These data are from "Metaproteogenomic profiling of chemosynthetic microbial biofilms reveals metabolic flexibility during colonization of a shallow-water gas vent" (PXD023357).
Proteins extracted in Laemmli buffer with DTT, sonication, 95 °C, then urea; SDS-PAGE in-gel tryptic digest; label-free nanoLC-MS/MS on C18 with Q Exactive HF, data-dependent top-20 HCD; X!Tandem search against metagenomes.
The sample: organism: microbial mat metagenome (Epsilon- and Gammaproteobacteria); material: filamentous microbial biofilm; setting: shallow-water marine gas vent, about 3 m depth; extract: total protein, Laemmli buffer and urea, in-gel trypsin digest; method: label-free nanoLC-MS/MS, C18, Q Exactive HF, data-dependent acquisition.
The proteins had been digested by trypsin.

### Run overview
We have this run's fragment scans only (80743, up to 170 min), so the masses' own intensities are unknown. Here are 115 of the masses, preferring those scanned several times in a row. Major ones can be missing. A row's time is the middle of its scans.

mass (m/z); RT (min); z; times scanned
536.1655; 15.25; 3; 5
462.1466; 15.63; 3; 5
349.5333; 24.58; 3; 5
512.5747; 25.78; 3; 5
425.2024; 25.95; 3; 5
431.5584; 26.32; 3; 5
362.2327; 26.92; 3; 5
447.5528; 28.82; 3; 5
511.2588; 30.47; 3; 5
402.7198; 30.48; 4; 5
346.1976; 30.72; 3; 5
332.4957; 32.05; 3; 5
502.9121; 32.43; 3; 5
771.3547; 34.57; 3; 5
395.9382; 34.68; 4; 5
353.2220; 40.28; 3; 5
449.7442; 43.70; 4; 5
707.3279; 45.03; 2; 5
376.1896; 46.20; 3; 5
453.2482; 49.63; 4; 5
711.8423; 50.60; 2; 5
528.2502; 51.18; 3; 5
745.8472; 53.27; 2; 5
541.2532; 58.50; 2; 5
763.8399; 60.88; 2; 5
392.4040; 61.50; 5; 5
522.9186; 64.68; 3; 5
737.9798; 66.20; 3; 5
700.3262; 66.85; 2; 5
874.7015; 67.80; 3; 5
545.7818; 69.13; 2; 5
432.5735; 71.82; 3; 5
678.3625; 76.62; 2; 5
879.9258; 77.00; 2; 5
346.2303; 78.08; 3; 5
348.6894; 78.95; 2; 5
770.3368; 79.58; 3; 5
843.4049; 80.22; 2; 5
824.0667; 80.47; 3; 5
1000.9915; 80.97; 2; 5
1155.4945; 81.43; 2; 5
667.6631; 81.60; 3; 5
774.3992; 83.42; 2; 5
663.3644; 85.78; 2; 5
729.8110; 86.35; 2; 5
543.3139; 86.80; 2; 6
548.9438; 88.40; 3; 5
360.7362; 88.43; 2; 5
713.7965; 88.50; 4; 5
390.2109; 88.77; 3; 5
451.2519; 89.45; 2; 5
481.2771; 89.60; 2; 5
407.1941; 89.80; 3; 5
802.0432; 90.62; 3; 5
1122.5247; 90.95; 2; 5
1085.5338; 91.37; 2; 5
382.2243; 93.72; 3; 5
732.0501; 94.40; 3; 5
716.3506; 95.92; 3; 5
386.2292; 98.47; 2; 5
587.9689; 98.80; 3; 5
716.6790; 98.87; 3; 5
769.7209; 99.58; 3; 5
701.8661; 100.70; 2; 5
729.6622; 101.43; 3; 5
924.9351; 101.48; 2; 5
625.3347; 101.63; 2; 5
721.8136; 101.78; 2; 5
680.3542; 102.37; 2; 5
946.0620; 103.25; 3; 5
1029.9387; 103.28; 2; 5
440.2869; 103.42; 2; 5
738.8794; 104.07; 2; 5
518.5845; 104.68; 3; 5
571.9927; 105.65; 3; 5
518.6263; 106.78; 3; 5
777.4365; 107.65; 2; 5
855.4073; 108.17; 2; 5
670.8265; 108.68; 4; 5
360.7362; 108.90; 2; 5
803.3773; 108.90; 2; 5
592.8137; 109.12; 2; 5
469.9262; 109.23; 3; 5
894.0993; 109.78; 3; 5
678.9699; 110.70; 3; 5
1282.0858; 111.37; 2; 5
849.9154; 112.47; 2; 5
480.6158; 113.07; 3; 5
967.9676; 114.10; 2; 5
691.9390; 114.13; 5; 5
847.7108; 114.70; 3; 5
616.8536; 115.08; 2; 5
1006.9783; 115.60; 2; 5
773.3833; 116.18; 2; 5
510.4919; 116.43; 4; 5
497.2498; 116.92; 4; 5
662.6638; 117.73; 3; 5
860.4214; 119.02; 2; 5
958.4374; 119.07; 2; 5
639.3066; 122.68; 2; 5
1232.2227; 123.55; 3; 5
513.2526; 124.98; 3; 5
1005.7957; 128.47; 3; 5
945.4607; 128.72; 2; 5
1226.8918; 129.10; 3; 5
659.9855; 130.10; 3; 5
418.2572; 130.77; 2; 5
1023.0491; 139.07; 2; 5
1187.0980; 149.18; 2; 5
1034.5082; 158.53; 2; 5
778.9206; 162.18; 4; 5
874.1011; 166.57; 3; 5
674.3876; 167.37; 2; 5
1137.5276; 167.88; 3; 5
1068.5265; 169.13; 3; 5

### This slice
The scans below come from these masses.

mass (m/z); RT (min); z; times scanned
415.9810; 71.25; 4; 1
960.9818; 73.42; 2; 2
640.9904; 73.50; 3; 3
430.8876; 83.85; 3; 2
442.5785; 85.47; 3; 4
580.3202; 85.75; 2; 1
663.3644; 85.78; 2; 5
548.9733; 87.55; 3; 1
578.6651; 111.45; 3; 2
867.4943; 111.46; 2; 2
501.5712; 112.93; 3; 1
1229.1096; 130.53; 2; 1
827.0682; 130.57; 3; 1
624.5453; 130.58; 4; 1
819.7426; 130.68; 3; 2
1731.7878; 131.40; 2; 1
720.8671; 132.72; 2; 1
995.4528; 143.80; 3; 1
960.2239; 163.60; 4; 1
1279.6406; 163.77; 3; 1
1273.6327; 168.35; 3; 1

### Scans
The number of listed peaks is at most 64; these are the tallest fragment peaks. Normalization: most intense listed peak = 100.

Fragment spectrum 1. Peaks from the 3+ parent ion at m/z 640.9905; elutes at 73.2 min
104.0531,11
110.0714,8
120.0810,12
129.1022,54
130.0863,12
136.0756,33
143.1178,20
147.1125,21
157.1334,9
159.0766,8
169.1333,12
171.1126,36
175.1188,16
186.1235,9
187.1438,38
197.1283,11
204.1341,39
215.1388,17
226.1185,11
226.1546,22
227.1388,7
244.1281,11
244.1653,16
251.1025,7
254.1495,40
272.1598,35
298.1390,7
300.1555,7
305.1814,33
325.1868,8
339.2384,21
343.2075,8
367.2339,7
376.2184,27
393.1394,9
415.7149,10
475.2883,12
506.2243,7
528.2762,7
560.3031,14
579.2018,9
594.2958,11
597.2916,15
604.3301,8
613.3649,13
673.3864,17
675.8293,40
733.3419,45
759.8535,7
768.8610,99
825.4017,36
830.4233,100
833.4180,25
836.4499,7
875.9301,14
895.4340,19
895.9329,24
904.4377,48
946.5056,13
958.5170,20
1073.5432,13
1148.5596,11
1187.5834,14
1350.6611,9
Suggested sequence: unassigned

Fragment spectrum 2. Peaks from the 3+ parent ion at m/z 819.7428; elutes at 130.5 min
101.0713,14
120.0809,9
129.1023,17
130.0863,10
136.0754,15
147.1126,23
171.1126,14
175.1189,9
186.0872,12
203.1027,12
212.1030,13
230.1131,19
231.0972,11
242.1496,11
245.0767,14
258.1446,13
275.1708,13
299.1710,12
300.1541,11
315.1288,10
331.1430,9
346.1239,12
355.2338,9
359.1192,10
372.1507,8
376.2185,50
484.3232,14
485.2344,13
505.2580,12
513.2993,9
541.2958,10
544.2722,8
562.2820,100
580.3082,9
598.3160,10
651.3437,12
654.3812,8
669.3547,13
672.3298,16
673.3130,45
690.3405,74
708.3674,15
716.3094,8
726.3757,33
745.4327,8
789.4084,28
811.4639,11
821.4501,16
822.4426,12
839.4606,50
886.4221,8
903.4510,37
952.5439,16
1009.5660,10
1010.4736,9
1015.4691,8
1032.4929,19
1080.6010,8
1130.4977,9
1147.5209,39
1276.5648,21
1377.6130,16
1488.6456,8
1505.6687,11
Suggested sequence: LGQGELAGILGATEDENVQGETQK - 0.99
Labelled peaks:
y1	147.1126
y2	275.1708
y3	376.2185
y4	505.2580
y5	562.2820
y6	690.3405
y7	789.4084
y8	903.4510
y9	1032.4929
y10	1147.5209
y11	1276.5648
y12	1377.6130
y14	1505.6687
b2	171.1126
b3	299.1710
b5	485.2344
b6	598.3160
b7	669.3547
b8	726.3757
b9	839.4606
b10	952.5439
b11	1009.5660
b12	1080.6010
y1-H2O	129.1023
y1-NH3	130.0863
y2-NH3	258.1446
y5-H2O	544.2722
y6-H2O	672.3298
y6-NH3	673.3130
y8-NH3	886.4221
y9-NH3	1015.4691
y10-NH3	1130.4977
y13-NH3^2	716.3094
y14-NH3	1488.6456
b6-H2O	580.3082
b7-H2O	651.3437
b8-H2O	708.3674
b9-H2O	821.4501
a9	811.4639
int GQ	186.0872
int TE-CO	203.1027
int TQ-H2O	212.1030
int TQ	230.1131
int TE	231.0972
int LAG	242.1496
int ED	245.0767
int GEL	300.1541
int QGE	315.1288
int TED	346.1239
int LAGI	355.2338
int DEN	359.1192
int GQGE	372.1507
immonium Q	101.0713

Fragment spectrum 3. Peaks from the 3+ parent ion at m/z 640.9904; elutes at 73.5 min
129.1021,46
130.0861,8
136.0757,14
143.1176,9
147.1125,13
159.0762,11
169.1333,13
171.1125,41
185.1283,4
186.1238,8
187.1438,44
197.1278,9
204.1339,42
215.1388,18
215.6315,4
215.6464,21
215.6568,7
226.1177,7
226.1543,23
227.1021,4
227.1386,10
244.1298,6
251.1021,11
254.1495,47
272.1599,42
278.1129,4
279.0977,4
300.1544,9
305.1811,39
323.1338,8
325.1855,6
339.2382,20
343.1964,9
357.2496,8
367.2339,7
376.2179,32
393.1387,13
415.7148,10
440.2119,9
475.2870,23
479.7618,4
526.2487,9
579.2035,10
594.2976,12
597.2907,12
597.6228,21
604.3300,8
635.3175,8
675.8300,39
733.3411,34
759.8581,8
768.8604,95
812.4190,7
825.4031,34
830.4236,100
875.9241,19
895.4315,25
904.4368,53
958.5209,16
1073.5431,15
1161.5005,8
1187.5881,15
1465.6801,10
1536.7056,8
Suggested sequence: unassigned

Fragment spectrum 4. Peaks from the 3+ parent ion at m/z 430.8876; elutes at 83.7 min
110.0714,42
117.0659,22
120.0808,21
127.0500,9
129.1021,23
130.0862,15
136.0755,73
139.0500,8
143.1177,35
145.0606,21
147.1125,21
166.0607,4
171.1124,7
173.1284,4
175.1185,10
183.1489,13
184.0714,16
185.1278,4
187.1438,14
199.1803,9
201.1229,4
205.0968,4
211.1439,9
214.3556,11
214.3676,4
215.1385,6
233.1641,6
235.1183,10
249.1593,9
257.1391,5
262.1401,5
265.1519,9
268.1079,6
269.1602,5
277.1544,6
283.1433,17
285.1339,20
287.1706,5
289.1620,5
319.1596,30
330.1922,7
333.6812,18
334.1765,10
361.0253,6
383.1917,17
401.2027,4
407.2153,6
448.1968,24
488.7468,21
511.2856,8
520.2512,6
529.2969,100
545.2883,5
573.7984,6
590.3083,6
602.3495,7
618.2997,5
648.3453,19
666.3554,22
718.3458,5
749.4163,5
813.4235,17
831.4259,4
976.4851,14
Suggested sequence: unidentified

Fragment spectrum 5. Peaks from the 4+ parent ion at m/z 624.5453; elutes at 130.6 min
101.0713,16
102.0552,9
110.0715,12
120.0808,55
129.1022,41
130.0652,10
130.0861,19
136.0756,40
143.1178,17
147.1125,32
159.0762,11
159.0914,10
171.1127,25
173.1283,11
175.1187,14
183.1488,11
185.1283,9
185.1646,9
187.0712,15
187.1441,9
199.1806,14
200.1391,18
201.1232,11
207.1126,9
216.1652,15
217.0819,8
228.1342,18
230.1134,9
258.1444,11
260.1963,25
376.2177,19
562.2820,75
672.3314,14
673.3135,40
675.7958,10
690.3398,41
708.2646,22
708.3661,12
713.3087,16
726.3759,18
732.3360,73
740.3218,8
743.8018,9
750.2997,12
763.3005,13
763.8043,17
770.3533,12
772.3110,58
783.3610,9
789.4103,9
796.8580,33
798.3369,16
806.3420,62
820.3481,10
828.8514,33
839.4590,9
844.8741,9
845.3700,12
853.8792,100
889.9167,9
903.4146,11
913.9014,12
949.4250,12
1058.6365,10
Against scan 2, the neutral mass is about 37.95 Da heavier. Shared peaks include that scan's b2, b8, b9, y1, y3, y5, y6 and y7.
Suggested sequence: LGQGELAGILGATEDENVQGETQK + a calcium ion in place of two protons (+37.947 Da) (site open) - 0.90
Labelled peaks:
y1	147.1125
y3	376.2177
y5	562.2820
y6	690.3398
y7	789.4103
y13^2	743.8018
y14^2	772.3110
y15^2	828.8514
y17^2	913.9014
y18^2	949.4250
b2	171.1127
b8	726.3759
b9	839.4590
y1-H2O	129.1022
y1-NH3	130.0861
y2-NH3	258.1444
y6-H2O	672.3314
y6-NH3	673.3135
y14-H2O^2	763.3005
y14-NH3^2	763.8043
b8-H2O	708.3661
a2	143.1178
int GAT	230.1134
immonium Q	101.0713
immonium E	102.0552

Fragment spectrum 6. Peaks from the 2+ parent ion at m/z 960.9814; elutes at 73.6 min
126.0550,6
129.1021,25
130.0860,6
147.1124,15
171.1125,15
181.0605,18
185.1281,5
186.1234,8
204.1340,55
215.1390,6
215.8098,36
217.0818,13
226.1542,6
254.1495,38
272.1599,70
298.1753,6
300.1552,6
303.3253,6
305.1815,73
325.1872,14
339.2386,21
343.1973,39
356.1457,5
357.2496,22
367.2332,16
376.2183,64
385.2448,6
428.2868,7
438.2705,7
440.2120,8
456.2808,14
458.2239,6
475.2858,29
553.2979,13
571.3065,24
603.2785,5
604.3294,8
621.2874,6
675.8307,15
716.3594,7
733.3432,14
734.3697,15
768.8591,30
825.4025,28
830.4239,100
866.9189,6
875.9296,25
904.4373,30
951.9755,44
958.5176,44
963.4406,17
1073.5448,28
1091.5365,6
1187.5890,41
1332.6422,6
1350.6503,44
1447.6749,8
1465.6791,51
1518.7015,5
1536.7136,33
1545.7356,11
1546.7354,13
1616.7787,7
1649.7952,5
Suggested sequence: IGTLADYNEKPE(me)D(me)AATGK - 0.25 / IGTLADYNE(me)KPED(me)AATGK - 0.25 / IGTLADYNEK(me)PED(me)AATGK - 0.15 / IGTLADYNE(me)KPE(me)DAATGK - 0.10
The peaks do not settle the modification site.
Labelled peaks, assuming the first:
y1	147.1124
y2	204.1340
y3	305.1815
y4	376.2183
y10	1073.5448
y11	1187.5890
y12	1350.6503
y12^2	675.8307
y13	1465.6791
y13^2	733.3432
y14	1536.7136
y14^2	768.8591
y15	1649.7952
y15^2	825.4025
y16^2	875.9296
y17^2	904.4373
b2	171.1125
b3	272.1599
b4	385.2448
b5	456.2808
b6	571.3065
b7	734.3697
b14	1545.7356
b15	1616.7787
y1-H2O	129.1021
y1-NH3	130.0860
y2-H2O	186.1234
y12-H2O	1332.6422
y13-H2O	1447.6749
y14-H2O	1518.7015
y16-H2O^2	866.9189
b3-H2O	254.1495
b4-H2O	367.2332
b5-H2O	438.2705
b6-H2O	553.2979
b7-H2O	716.3594
a4	357.2496
a5	428.2868
precursor-H2O^2	951.9755
int LA	185.1281
int TL	215.1390
int KP	226.1542
int LAD	300.1552
int GTLA	343.1973
b14+i	1546.7354

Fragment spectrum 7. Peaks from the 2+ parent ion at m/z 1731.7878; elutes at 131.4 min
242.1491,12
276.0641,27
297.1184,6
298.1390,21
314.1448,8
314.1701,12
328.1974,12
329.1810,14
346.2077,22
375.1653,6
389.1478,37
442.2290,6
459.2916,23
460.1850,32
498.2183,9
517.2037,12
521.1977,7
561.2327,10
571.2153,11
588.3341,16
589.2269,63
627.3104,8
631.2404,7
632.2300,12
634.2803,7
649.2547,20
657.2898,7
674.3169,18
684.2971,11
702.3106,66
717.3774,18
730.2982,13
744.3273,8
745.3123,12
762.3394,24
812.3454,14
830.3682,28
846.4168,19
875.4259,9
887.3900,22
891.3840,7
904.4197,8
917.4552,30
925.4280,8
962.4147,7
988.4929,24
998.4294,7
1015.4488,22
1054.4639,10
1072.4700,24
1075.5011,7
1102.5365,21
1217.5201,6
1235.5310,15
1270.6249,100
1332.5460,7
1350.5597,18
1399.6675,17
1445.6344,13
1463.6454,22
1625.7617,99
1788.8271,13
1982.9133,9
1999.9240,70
Suggested sequence: no peptide assigned

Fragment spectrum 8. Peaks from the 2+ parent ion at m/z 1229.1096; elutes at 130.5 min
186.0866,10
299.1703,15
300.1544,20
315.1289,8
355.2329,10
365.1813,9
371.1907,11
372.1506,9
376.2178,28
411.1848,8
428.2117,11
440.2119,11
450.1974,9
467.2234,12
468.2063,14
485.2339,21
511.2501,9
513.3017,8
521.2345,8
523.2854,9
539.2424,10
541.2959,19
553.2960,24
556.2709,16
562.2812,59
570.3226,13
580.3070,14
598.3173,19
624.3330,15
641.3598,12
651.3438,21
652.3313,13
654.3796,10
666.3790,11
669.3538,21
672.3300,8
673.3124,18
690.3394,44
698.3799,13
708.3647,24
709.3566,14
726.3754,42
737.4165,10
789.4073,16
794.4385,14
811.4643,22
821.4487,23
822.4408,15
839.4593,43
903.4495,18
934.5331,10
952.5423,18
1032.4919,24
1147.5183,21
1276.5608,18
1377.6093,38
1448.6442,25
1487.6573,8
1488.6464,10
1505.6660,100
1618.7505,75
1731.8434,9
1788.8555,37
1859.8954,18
Same neutral mass as scan 2, in a different charge state and at about the same time. Shared peaks include that scan's y6, y7, y8, y9, y10, y11, y12 and y14.
Suggested sequence: LGQGELAGILGATEDENVQGETQK - 0.98
Labelled peaks:
y3	376.2178
y5	562.2812
y6	690.3394
y7	789.4073
y8	903.4495
y9	1032.4919
y10	1147.5183
y11	1276.5608
y12	1377.6093
y13	1448.6442
y14	1505.6660
y15	1618.7505
y16	1731.8434
y17	1788.8555
y18	1859.8954
b3	299.1703
b5	485.2339
b6	598.3173
b7	669.3538
b8	726.3754
b9	839.4593
b10	952.5423
y6-H2O	672.3300
y6-NH3	673.3124
y14-H2O	1487.6573
y14-NH3	1488.6464
b5-H2O	467.2234
b5-NH3	468.2063
b6-H2O	580.3070
b7-H2O	651.3438
b7-NH3	652.3313
b8-H2O	708.3647
b9-H2O	821.4487
b9-NH3	822.4408
b10-H2O	934.5331
a6	570.3226
a7	641.3598
a8	698.3799
a9	811.4643
int GQ	186.0866
int GEL	300.1544
int QGE	315.1289
int LAGI	355.2329
int GELA	371.1907
int GQGE	372.1506
int QGEL	428.2117

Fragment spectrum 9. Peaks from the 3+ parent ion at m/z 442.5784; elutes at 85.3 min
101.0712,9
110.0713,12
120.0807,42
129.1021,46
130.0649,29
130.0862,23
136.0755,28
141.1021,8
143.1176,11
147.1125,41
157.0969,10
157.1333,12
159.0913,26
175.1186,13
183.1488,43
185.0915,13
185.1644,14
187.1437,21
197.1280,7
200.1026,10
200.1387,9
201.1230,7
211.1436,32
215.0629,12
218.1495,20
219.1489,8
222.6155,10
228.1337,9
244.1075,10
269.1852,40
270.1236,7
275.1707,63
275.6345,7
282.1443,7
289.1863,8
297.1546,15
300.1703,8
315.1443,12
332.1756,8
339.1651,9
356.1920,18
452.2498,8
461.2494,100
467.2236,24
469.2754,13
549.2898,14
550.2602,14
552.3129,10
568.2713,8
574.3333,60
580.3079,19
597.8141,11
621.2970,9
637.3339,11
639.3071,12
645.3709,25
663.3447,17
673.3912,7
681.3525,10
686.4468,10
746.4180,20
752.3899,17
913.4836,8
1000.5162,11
Suggested sequence: IPPSGQTAIWGAK - 0.99
Labelled peaks:
y1	147.1125
y2	218.1495
y3	275.1707
y4	461.2494
y5	574.3333
y6	645.3709
y7	746.4180
b2	211.1436
b5	452.2498
b6	580.3079
b7	681.3525
b8	752.3899
y1-H2O	129.1021
y1-NH3	130.0862
y2-H2O	200.1387
y2-NH3	201.1230
y4-NH3^2	222.6155
y9-H2O	913.4836
y10-H2O	1000.5162
y11-H2O^2	549.2898
y12-H2O^2	597.8141
b7-H2O	663.3447
a2	183.1488
a6	552.3129
int PS-CO	157.0969
int PS	185.0915
int WG	244.1075
int PPS	282.1443
int IW	300.1703
int WGA	315.1443
int PPSG	339.1651
int PPSGQ	467.2236
int PPSGQT	568.2713
immonium Q	101.0712
immonium W	159.0913

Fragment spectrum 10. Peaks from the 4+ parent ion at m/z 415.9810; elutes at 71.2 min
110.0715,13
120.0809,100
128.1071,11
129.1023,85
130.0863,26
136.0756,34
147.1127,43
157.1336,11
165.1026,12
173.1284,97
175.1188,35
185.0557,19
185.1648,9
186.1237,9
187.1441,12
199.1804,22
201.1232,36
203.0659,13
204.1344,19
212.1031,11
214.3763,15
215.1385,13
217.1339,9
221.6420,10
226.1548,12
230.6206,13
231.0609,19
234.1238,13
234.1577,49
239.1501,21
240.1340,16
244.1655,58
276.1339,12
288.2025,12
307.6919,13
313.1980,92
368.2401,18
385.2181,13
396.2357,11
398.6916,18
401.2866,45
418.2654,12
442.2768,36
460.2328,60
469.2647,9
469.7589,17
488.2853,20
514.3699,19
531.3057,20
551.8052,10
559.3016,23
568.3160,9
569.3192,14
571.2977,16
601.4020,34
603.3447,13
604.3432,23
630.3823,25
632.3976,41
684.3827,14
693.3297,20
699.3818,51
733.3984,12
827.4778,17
Suggested sequence: RVGM(ox)VFQKPNPFPK - 0.99
Labelled peaks:
y1	147.1127
y2	244.1655
y4	488.2853
y6	699.3818
y7	827.4778
y9^2	551.8052
b3	313.1980
b4	460.2328
b4^2	230.6206
b5	559.3016
y1-H2O	129.1023
y1-NH3	130.0863
y2-H2O	226.1548
y8-NH3^2	469.7589
b2-NH3	239.1501
b2-NH3^2	120.0809
b4-CH4SO	396.2357
a5	531.3057

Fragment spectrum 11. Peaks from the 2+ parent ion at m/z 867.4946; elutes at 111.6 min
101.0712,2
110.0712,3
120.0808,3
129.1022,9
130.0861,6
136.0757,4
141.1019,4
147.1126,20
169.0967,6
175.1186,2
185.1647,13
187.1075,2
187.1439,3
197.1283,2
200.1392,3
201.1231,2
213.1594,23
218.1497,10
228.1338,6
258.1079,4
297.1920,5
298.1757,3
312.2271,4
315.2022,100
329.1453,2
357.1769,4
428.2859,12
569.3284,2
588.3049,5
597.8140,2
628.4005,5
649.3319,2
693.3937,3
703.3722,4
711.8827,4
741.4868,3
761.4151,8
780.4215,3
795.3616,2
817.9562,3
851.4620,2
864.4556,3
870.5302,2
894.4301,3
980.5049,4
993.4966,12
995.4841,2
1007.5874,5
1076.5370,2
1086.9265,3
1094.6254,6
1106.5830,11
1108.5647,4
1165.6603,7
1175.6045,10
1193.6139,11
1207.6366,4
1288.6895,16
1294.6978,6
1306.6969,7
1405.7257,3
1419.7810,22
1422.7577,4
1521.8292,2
Suggested sequence: unidentified

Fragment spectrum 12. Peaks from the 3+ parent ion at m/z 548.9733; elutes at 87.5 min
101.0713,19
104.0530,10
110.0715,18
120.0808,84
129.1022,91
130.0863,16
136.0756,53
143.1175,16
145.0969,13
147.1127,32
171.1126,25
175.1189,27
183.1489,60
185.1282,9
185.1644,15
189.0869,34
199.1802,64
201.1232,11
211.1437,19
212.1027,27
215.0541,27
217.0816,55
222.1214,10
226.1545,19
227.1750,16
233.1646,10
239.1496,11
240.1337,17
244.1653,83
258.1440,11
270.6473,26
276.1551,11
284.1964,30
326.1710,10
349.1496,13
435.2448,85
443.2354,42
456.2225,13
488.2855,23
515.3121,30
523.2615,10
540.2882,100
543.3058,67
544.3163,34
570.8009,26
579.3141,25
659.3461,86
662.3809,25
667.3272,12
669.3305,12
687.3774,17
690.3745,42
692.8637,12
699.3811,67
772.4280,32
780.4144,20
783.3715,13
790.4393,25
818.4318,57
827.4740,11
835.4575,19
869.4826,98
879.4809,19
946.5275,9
Compared with scan 10, the neutral mass is about 16.00 Da lighter. Shared peaks include that scan's y1, y2, y4, y6 and y7. Shifted by that mass: that scan's b5 to 543.3058.
Suggested sequence: RVGMVFQKPNPFPK - 0.99
Labelled peaks:
y1	147.1127
y2	244.1653
y4	488.2855
y6	699.3811
y7	827.4740
b5	543.3058
b6	690.3745
b7	818.4318
b8	946.5275
b10^2	579.3141
y1-H2O	129.1022
y1-NH3	130.0863
y2-H2O	226.1545
b2-NH3	239.1496
b2-NH3^2	120.0808
b10-NH3^2	570.8009
b12-NH3^2	692.8637
a5	515.3121
a6	662.3809
a7	790.4393
int PNPF	456.2225
immonium Q	101.0713
immonium M	104.0530
Further peaks fit a co-eluting peptide: VALVYGQMNEPPGNR (3+, m/z 548.94): b2 171.1126, y1 175.1189, b3 284.1964, y4 443.2354, y5 540.2882, y6 669.3305, y7 783.3715

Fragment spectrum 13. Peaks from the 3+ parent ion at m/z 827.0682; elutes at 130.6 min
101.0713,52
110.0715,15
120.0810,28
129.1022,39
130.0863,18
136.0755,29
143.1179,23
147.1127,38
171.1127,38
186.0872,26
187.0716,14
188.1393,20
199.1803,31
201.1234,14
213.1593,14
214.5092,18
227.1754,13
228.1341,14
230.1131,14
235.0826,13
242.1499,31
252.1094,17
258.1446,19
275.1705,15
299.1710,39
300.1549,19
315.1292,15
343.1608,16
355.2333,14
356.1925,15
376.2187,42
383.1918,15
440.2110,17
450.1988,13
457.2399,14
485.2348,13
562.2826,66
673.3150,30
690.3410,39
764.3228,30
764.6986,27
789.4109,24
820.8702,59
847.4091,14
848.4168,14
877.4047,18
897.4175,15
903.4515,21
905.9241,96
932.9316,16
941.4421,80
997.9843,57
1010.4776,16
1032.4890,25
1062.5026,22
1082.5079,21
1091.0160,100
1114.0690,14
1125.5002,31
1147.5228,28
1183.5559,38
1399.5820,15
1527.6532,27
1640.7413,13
Compared with scan 2, the neutral mass is about 21.98 Da heavier. The peaks in common include that scan's y2, y3, y5, y6, y7, y8, y9 and y10. Moved by the same mass: scan 2's y12 to 1399.5820, y14 to 1527.6532.
Suggested sequence: LGQGELAGILGATEDENVQGETQK with a sodium ion in place of a proton (+21.982 Da) (unlocalised) - 0.90
Labelled peaks:
y1	147.1127
y2	275.1705
y3	376.2187
y5	562.2826
y6	690.3410
y7	789.4109
y8	903.4515
y9	1032.4890
y10	1147.5228
y12	1399.5820
y14	1527.6532
y14^2	764.3228
y15	1640.7413
y15^2	820.8702
y16^2	877.4047
y17^2	905.9241
y18^2	941.4421
y19^2	997.9843
y20^2	1062.5026
y21^2	1091.0160
y23^2	1183.5559
b2	171.1127
b3	299.1710
b4	356.1925
b5	485.2348
y1-H2O	129.1022
y1-NH3	130.0863
y2-NH3	258.1446
y6-NH3	673.3150
y17-NH3^2	897.4175
y18-NH3^2	932.9316
y21-NH3^2	1082.5079
a2	143.1179
a5	457.2399
int GQ	186.0872
int GE	187.0716
int IL-CO	199.1803
int IL	227.1754
int VQ	228.1341
int TQ	230.1131
int LAG	242.1499
int GEL	300.1549
int QGE	315.1292
int ENV	343.1608
int LAGI	355.2333
immonium Q	101.0713

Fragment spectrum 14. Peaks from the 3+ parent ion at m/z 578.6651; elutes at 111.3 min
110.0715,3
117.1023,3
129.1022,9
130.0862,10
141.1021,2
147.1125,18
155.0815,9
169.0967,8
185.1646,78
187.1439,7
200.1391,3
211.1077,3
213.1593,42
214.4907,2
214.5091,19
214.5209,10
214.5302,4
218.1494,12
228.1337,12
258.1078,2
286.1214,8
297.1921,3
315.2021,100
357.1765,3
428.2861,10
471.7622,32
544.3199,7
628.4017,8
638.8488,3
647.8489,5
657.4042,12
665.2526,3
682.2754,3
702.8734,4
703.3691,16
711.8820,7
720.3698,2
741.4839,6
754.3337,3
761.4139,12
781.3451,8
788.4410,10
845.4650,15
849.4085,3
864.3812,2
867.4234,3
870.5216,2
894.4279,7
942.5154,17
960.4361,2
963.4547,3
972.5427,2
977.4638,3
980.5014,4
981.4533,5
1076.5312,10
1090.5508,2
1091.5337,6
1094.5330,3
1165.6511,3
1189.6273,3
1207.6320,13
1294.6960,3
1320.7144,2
Suggested sequence: VLVQEASNKITVIPAK plus an aluminium ion in place of three protons (+23.958 Da), site not determined - 0.90
Labelled peaks:
y1	147.1125
y2	218.1494
y3	315.2021
y4	428.2861
y6	628.4017
y7	741.4839
y12	1294.6960
y12^2	647.8489
y13^2	711.8820
y14^2	761.4139
b2	213.1593
b11	1207.6320
y1-H2O	129.1022
y1-NH3	130.0862
y2-H2O	200.1391
y3-H2O	297.1921
y12-H2O^2	638.8488
y13-H2O^2	702.8734
y13-NH3^2	703.3691
a2	185.1646
int PA-CO	141.1021
int PA	169.0967
int VQ	228.1337

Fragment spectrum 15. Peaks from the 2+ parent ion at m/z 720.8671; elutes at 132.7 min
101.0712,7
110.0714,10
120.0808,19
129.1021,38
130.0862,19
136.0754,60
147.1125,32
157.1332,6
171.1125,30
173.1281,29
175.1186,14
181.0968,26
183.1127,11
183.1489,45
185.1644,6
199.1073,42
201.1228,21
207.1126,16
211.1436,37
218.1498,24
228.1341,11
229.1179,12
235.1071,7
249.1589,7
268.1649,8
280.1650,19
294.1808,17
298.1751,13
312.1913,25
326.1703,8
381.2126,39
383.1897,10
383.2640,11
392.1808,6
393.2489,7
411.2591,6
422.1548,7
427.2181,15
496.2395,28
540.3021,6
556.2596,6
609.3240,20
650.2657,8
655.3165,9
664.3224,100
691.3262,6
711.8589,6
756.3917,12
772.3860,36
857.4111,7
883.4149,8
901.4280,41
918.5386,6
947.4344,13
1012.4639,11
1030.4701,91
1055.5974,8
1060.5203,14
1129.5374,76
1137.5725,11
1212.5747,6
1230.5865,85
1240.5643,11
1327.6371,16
Suggested sequence: unknown

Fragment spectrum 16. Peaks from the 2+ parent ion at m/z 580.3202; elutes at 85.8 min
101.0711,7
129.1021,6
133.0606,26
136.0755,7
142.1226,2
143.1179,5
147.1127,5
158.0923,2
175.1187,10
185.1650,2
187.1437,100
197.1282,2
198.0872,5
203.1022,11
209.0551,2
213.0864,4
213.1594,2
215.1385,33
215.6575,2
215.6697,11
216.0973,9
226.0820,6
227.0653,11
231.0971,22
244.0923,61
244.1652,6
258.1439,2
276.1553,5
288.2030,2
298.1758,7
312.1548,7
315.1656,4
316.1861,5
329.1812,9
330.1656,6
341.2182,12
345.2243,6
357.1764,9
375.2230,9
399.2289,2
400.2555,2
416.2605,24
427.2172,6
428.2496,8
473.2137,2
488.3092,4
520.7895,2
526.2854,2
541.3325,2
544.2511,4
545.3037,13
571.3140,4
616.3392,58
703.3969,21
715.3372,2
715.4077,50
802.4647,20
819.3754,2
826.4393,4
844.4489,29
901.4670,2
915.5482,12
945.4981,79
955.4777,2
Suggested sequence: TLTEVAEAGLR - 0.99
Labelled peaks:
y1	175.1187
y2	288.2030
y3	345.2243
y4	416.2605
y5	545.3037
y6	616.3392
y7	715.4077
y8	844.4489
y9	945.4981
b2	215.1385
b3	316.1861
y1-NH3	158.0923
y8-H2O	826.4393
y10-H2O^2	520.7895
b2-H2O	197.1282
b3-H2O	298.1758
b4-H2O	427.2172
b5-H2O	526.2854
a2	187.1437
precursor-H2O^2	571.3140
int TE-CO	203.1022
int TE-H2O	213.0864
int TE	231.0971
int TEV-H2O	312.1548
int TEV	330.1656

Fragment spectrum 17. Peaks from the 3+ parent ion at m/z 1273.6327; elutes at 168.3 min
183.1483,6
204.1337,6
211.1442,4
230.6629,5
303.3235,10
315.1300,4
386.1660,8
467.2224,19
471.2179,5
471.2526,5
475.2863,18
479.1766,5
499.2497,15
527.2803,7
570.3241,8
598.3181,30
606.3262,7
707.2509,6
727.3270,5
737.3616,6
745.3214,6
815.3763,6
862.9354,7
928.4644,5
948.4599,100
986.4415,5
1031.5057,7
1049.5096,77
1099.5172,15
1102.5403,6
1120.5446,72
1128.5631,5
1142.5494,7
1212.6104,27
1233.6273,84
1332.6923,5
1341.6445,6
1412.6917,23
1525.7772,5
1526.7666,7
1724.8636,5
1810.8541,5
Suggested sequence: AAGADLVGSDELIEAIQAGNIDFDTVIATPNMMGTLGK - 0.50 / AAGADIVGSDELIEAIQAGNIDFDTVIATPNMMGTLGK - 0.50
These differ only by I and L, which have the same mass.
Labelled peaks, assuming the first:
y2	204.1337
y5	475.2863
y6	606.3262
y7	737.3616
y9	948.4599
y10	1049.5096
y11	1120.5446
y12	1233.6273
y13	1332.6923
y17	1810.8541
b5	386.1660
b6	499.2497
b7	598.3181
b11	986.4415
b12	1099.5172
b13	1212.6104
b14	1341.6445
b15	1412.6917
b16	1525.7772
b18	1724.8636
y10-H2O	1031.5057
y11-H2O	1102.5403
a6	471.2526
a7	570.3241
int AGAD	315.1300
int DFDT	479.1766

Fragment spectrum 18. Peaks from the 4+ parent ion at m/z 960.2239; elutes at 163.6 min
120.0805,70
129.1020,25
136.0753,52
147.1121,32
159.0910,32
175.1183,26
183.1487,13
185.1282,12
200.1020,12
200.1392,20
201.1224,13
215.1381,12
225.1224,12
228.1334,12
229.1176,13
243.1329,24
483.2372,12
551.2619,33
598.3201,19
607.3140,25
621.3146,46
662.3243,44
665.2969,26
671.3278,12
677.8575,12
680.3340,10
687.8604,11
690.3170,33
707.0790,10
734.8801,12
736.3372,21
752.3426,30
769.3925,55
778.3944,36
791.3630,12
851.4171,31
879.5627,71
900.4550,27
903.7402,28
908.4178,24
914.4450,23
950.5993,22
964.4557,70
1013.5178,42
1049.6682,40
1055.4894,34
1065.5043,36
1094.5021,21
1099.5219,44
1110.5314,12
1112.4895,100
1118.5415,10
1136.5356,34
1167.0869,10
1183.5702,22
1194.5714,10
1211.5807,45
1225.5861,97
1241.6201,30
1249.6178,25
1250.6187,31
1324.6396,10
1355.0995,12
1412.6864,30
Suggested sequence: AAGADLVGSDELIEAIQAGN(deam)IDFDTVIATPNM(ox)MGTLGK via the M+2 peak - 0.30 / AAGADLVGSDELIEAIQ(deam)AGNIDFDTVIATPNM(ox)MGTLGK via the M+2 peak - 0.05 / AAGADLVGSDELIEAIQAGNIDFDTVIATPNM(ox)MGTLGK via the M+3 peak - 0.05 / AAGADIVGSDELIEAIQAGNIDFDTVIATPNM(ox)MGTLGK via the M+3 peak - 0.05
Labelled peaks, assuming the first:
y1	147.1121
y9	964.4557
y10	1065.5043
y11	1136.5356
y12	1249.6178
b3	200.1020
b7	598.3201
b12	1099.5219
b15	1412.6864
y1-H2O	129.1020
y4-NH3^2	201.1224
y7-NH3	736.3372
y9-CH4SO	900.4550
immonium F	120.0805
y12+i	1250.6187

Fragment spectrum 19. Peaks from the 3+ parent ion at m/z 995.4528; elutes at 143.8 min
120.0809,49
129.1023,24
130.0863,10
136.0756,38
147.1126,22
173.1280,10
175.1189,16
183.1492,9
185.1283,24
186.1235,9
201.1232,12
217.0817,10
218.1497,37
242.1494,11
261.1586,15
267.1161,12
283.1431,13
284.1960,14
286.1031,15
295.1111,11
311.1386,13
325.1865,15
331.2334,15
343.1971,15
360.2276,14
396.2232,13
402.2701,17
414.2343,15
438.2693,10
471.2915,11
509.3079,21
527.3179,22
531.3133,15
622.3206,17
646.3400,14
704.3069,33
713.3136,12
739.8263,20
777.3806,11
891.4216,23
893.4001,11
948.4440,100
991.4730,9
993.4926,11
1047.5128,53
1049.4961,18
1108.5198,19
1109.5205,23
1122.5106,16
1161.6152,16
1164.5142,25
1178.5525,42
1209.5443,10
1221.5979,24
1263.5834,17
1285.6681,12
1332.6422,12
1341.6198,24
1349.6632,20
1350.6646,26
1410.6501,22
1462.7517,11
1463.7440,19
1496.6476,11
Suggested sequence: GLIEGKYDDM(ox)SEAAFYMVGNMDEAIAK - 0.99
Labelled peaks:
y1	147.1126
y2	218.1497
y3	331.2334
y4	402.2701
y5	531.3133
y6	646.3400
y7	777.3806
y8	891.4216
y9	948.4440
y10	1047.5128
y11	1178.5525
y12	1341.6198
b3	284.1960
b9	991.4730
b13^2	713.3136
b14	1496.6476
y1-H2O	129.1023
y1-NH3	130.0863
y2-NH3	201.1232
b13-H2O^2	704.3069
b14-H2O^2	739.8263
int AI	185.1283
int GK	186.1235
int SE	217.0817
int YM-CO	267.1161
int FY-CO	283.1431
int YM	295.1111
int FY	311.1386
immonium F	120.0809
immonium Y	136.0756

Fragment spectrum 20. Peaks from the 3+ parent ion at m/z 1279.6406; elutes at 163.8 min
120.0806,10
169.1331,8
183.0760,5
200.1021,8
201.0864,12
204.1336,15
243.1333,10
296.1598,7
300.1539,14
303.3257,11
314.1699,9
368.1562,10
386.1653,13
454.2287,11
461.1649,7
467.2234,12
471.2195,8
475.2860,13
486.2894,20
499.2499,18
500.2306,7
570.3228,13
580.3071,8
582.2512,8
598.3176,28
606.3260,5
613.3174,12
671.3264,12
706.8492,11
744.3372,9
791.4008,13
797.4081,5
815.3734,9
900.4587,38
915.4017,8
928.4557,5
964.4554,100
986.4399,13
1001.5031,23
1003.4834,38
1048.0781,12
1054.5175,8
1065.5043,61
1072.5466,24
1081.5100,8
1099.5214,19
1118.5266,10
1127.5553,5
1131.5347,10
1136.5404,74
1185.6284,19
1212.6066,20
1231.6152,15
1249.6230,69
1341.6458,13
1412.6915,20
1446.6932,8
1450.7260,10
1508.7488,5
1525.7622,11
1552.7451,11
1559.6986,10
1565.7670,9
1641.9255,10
Suggested sequence: AAGADLVGSDELIEAIQAGNIDFDTVIATPNM(ox)MGTLGK via the M+2 peak - 0.40 / AAGADIVGSDELIEAIQAGNIDFDTVIATPNM(ox)MGTLGK via the M+2 peak - 0.40
These differ only by I and L, which have the same mass.
Labelled peaks, assuming the first:
y2	204.1336
y5	475.2860
y6	606.3260
y9	964.4554
y10	1065.5043
y11	1136.5404
y12	1249.6230
b3	200.1021
b5	386.1653
b6	499.2499
b7	598.3176
b11	986.4399
b12	1099.5214
b13	1212.6066
b14	1341.6458
b15	1412.6915
b16	1525.7622
y9-CH4SO	900.4587
y10-CH4SO	1001.5031
y11-CH4SO	1072.5466
y11-H2O	1118.5266
y12-CH4SO	1185.6284
y12-H2O	1231.6152
b5-H2O	368.1562
b7-H2O	580.3071
b12-H2O	1081.5100
a7	570.3228
int EA-H2O	183.0760
int EA	201.0864
int EL	243.1333
int IEA-H2O	296.1598
int ADL	300.1539
int IEA	314.1699
immonium F	120.0806

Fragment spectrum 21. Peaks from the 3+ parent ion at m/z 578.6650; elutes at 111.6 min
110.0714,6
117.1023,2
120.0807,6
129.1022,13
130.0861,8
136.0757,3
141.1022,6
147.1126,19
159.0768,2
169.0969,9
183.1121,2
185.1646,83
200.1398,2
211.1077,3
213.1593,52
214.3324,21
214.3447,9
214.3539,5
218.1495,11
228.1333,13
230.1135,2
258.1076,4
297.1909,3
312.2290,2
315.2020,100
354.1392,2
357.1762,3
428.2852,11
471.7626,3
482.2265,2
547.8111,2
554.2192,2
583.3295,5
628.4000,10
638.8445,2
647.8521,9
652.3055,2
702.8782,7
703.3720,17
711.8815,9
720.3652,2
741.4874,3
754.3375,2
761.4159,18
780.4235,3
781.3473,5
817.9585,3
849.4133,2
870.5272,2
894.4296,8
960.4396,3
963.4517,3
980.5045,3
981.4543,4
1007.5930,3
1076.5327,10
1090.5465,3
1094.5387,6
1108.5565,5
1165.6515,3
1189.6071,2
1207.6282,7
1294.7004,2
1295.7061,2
The same neutral mass and time as scan 14, whose y3, y4, y6, y7, y12, y12^2, y13^2 and y14^2 recur. So this is probably the same peptide, though this scan can't settle it alone.
Suggested sequence: unidentified

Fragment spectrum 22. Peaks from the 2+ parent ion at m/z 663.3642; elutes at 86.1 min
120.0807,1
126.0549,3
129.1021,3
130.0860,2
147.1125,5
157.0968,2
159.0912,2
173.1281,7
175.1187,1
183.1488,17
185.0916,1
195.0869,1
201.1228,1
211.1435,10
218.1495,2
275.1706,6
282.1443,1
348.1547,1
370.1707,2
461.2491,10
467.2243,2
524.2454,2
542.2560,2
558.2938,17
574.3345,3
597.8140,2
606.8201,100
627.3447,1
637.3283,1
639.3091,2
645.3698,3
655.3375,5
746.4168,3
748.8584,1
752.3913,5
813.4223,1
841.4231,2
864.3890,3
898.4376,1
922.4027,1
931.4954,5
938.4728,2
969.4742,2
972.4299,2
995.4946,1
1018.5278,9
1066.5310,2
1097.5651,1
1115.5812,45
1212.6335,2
The same neutral mass as scan 9, at another charge. Recurring here: scan 9's b8, y1, y2, y3, y4, y5, y6 and y7.
Suggested sequence: IPPSGQTAIWGAK - 0.99
Labelled peaks:
y1	147.1125
y2	218.1495
y3	275.1706
y4	461.2491
y5	574.3345
y6	645.3698
y7	746.4168
y9	931.4954
y10	1018.5278
y11	1115.5812
y11^2	558.2938
y12	1212.6335
y12^2	606.8201
b2	211.1435
b8	752.3913
y1-H2O	129.1021
y1-NH3	130.0860
y2-NH3	201.1228
y11-H2O	1097.5651
y12-H2O^2	597.8140
a2	183.1488
int PS-CO	157.0968
int PS	185.0916
int PPS	282.1443
int PSGQ	370.1707
int PPSGQ	467.2243
int PSGQTA	542.2560
immonium W	159.0912

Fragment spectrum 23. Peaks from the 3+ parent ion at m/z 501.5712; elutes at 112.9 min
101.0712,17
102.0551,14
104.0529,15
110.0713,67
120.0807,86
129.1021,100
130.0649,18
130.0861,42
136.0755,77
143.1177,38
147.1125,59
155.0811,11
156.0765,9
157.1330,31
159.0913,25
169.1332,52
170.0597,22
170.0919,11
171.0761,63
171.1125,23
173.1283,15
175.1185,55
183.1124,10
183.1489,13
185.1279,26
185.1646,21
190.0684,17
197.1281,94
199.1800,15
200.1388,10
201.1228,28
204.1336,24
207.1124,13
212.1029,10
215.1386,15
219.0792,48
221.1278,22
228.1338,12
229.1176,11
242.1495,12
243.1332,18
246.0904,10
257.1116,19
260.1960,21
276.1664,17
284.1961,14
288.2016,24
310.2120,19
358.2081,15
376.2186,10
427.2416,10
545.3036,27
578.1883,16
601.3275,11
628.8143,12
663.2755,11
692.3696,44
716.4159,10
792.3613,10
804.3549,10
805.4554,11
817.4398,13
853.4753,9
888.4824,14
Suggested sequence: DMNMASHVDEILK - 0.90
Labelled peaks:
y1	147.1125
y2	260.1960
y6	716.4159
y7	853.4753
y7^2	427.2416
y11^2	628.8143
y1-H2O	129.1021
y1-NH3	130.0861
a2	219.0792
immonium E	102.0551
immonium M	104.0529
immonium H	110.0713

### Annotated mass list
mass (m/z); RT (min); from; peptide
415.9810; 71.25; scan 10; RVGM(ox)VFQKPNPFPK
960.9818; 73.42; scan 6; IGTLADYNEKPE(me)D(me)AATGK (only a guess)
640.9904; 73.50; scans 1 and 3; unassigned
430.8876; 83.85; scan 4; unassigned
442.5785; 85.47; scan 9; IPPSGQTAIWGAK
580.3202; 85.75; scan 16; TLTEVAEAGLR
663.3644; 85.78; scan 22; IPPSGQTAIWGAK
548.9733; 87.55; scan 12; RVGMVFQKPNPFPK
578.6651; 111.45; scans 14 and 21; VLVQEASNKITVIPAK + an aluminium ion in place of three protons (+23.958 Da) (site open)
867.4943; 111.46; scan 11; unassigned
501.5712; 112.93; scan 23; DMNMASHVDEILK
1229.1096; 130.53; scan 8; LGQGELAGILGATEDENVQGETQK
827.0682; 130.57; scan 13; LGQGELAGILGATEDENVQGETQK with a sodium ion in place of a proton (+21.982 Da) (unlocalised)
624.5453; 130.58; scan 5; LGQGELAGILGATEDENVQGETQK with a calcium ion in place of two protons (+37.947 Da); the site is not settled
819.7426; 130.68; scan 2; LGQGELAGILGATEDENVQGETQK
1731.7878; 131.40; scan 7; unassigned
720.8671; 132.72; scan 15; unassigned
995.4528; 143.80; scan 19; GLIEGKYDDM(ox)SEAAFYMVGNMDEAIAK
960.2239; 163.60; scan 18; AAGADLVGSDELIEAIQAGN(deam)IDFDTVIATPNM(ox)MGTLGK via the M+2 peak (only a guess)
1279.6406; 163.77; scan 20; AAGADLVGSDELIEAIQAGNIDFDTVIATPNM(ox)MGTLGK via the M+2 peak (I or L uncertain)
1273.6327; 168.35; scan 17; AAGADLVGSDELIEAIQAGNIDFDTVIATPNMMGTLGK (I or L uncertain)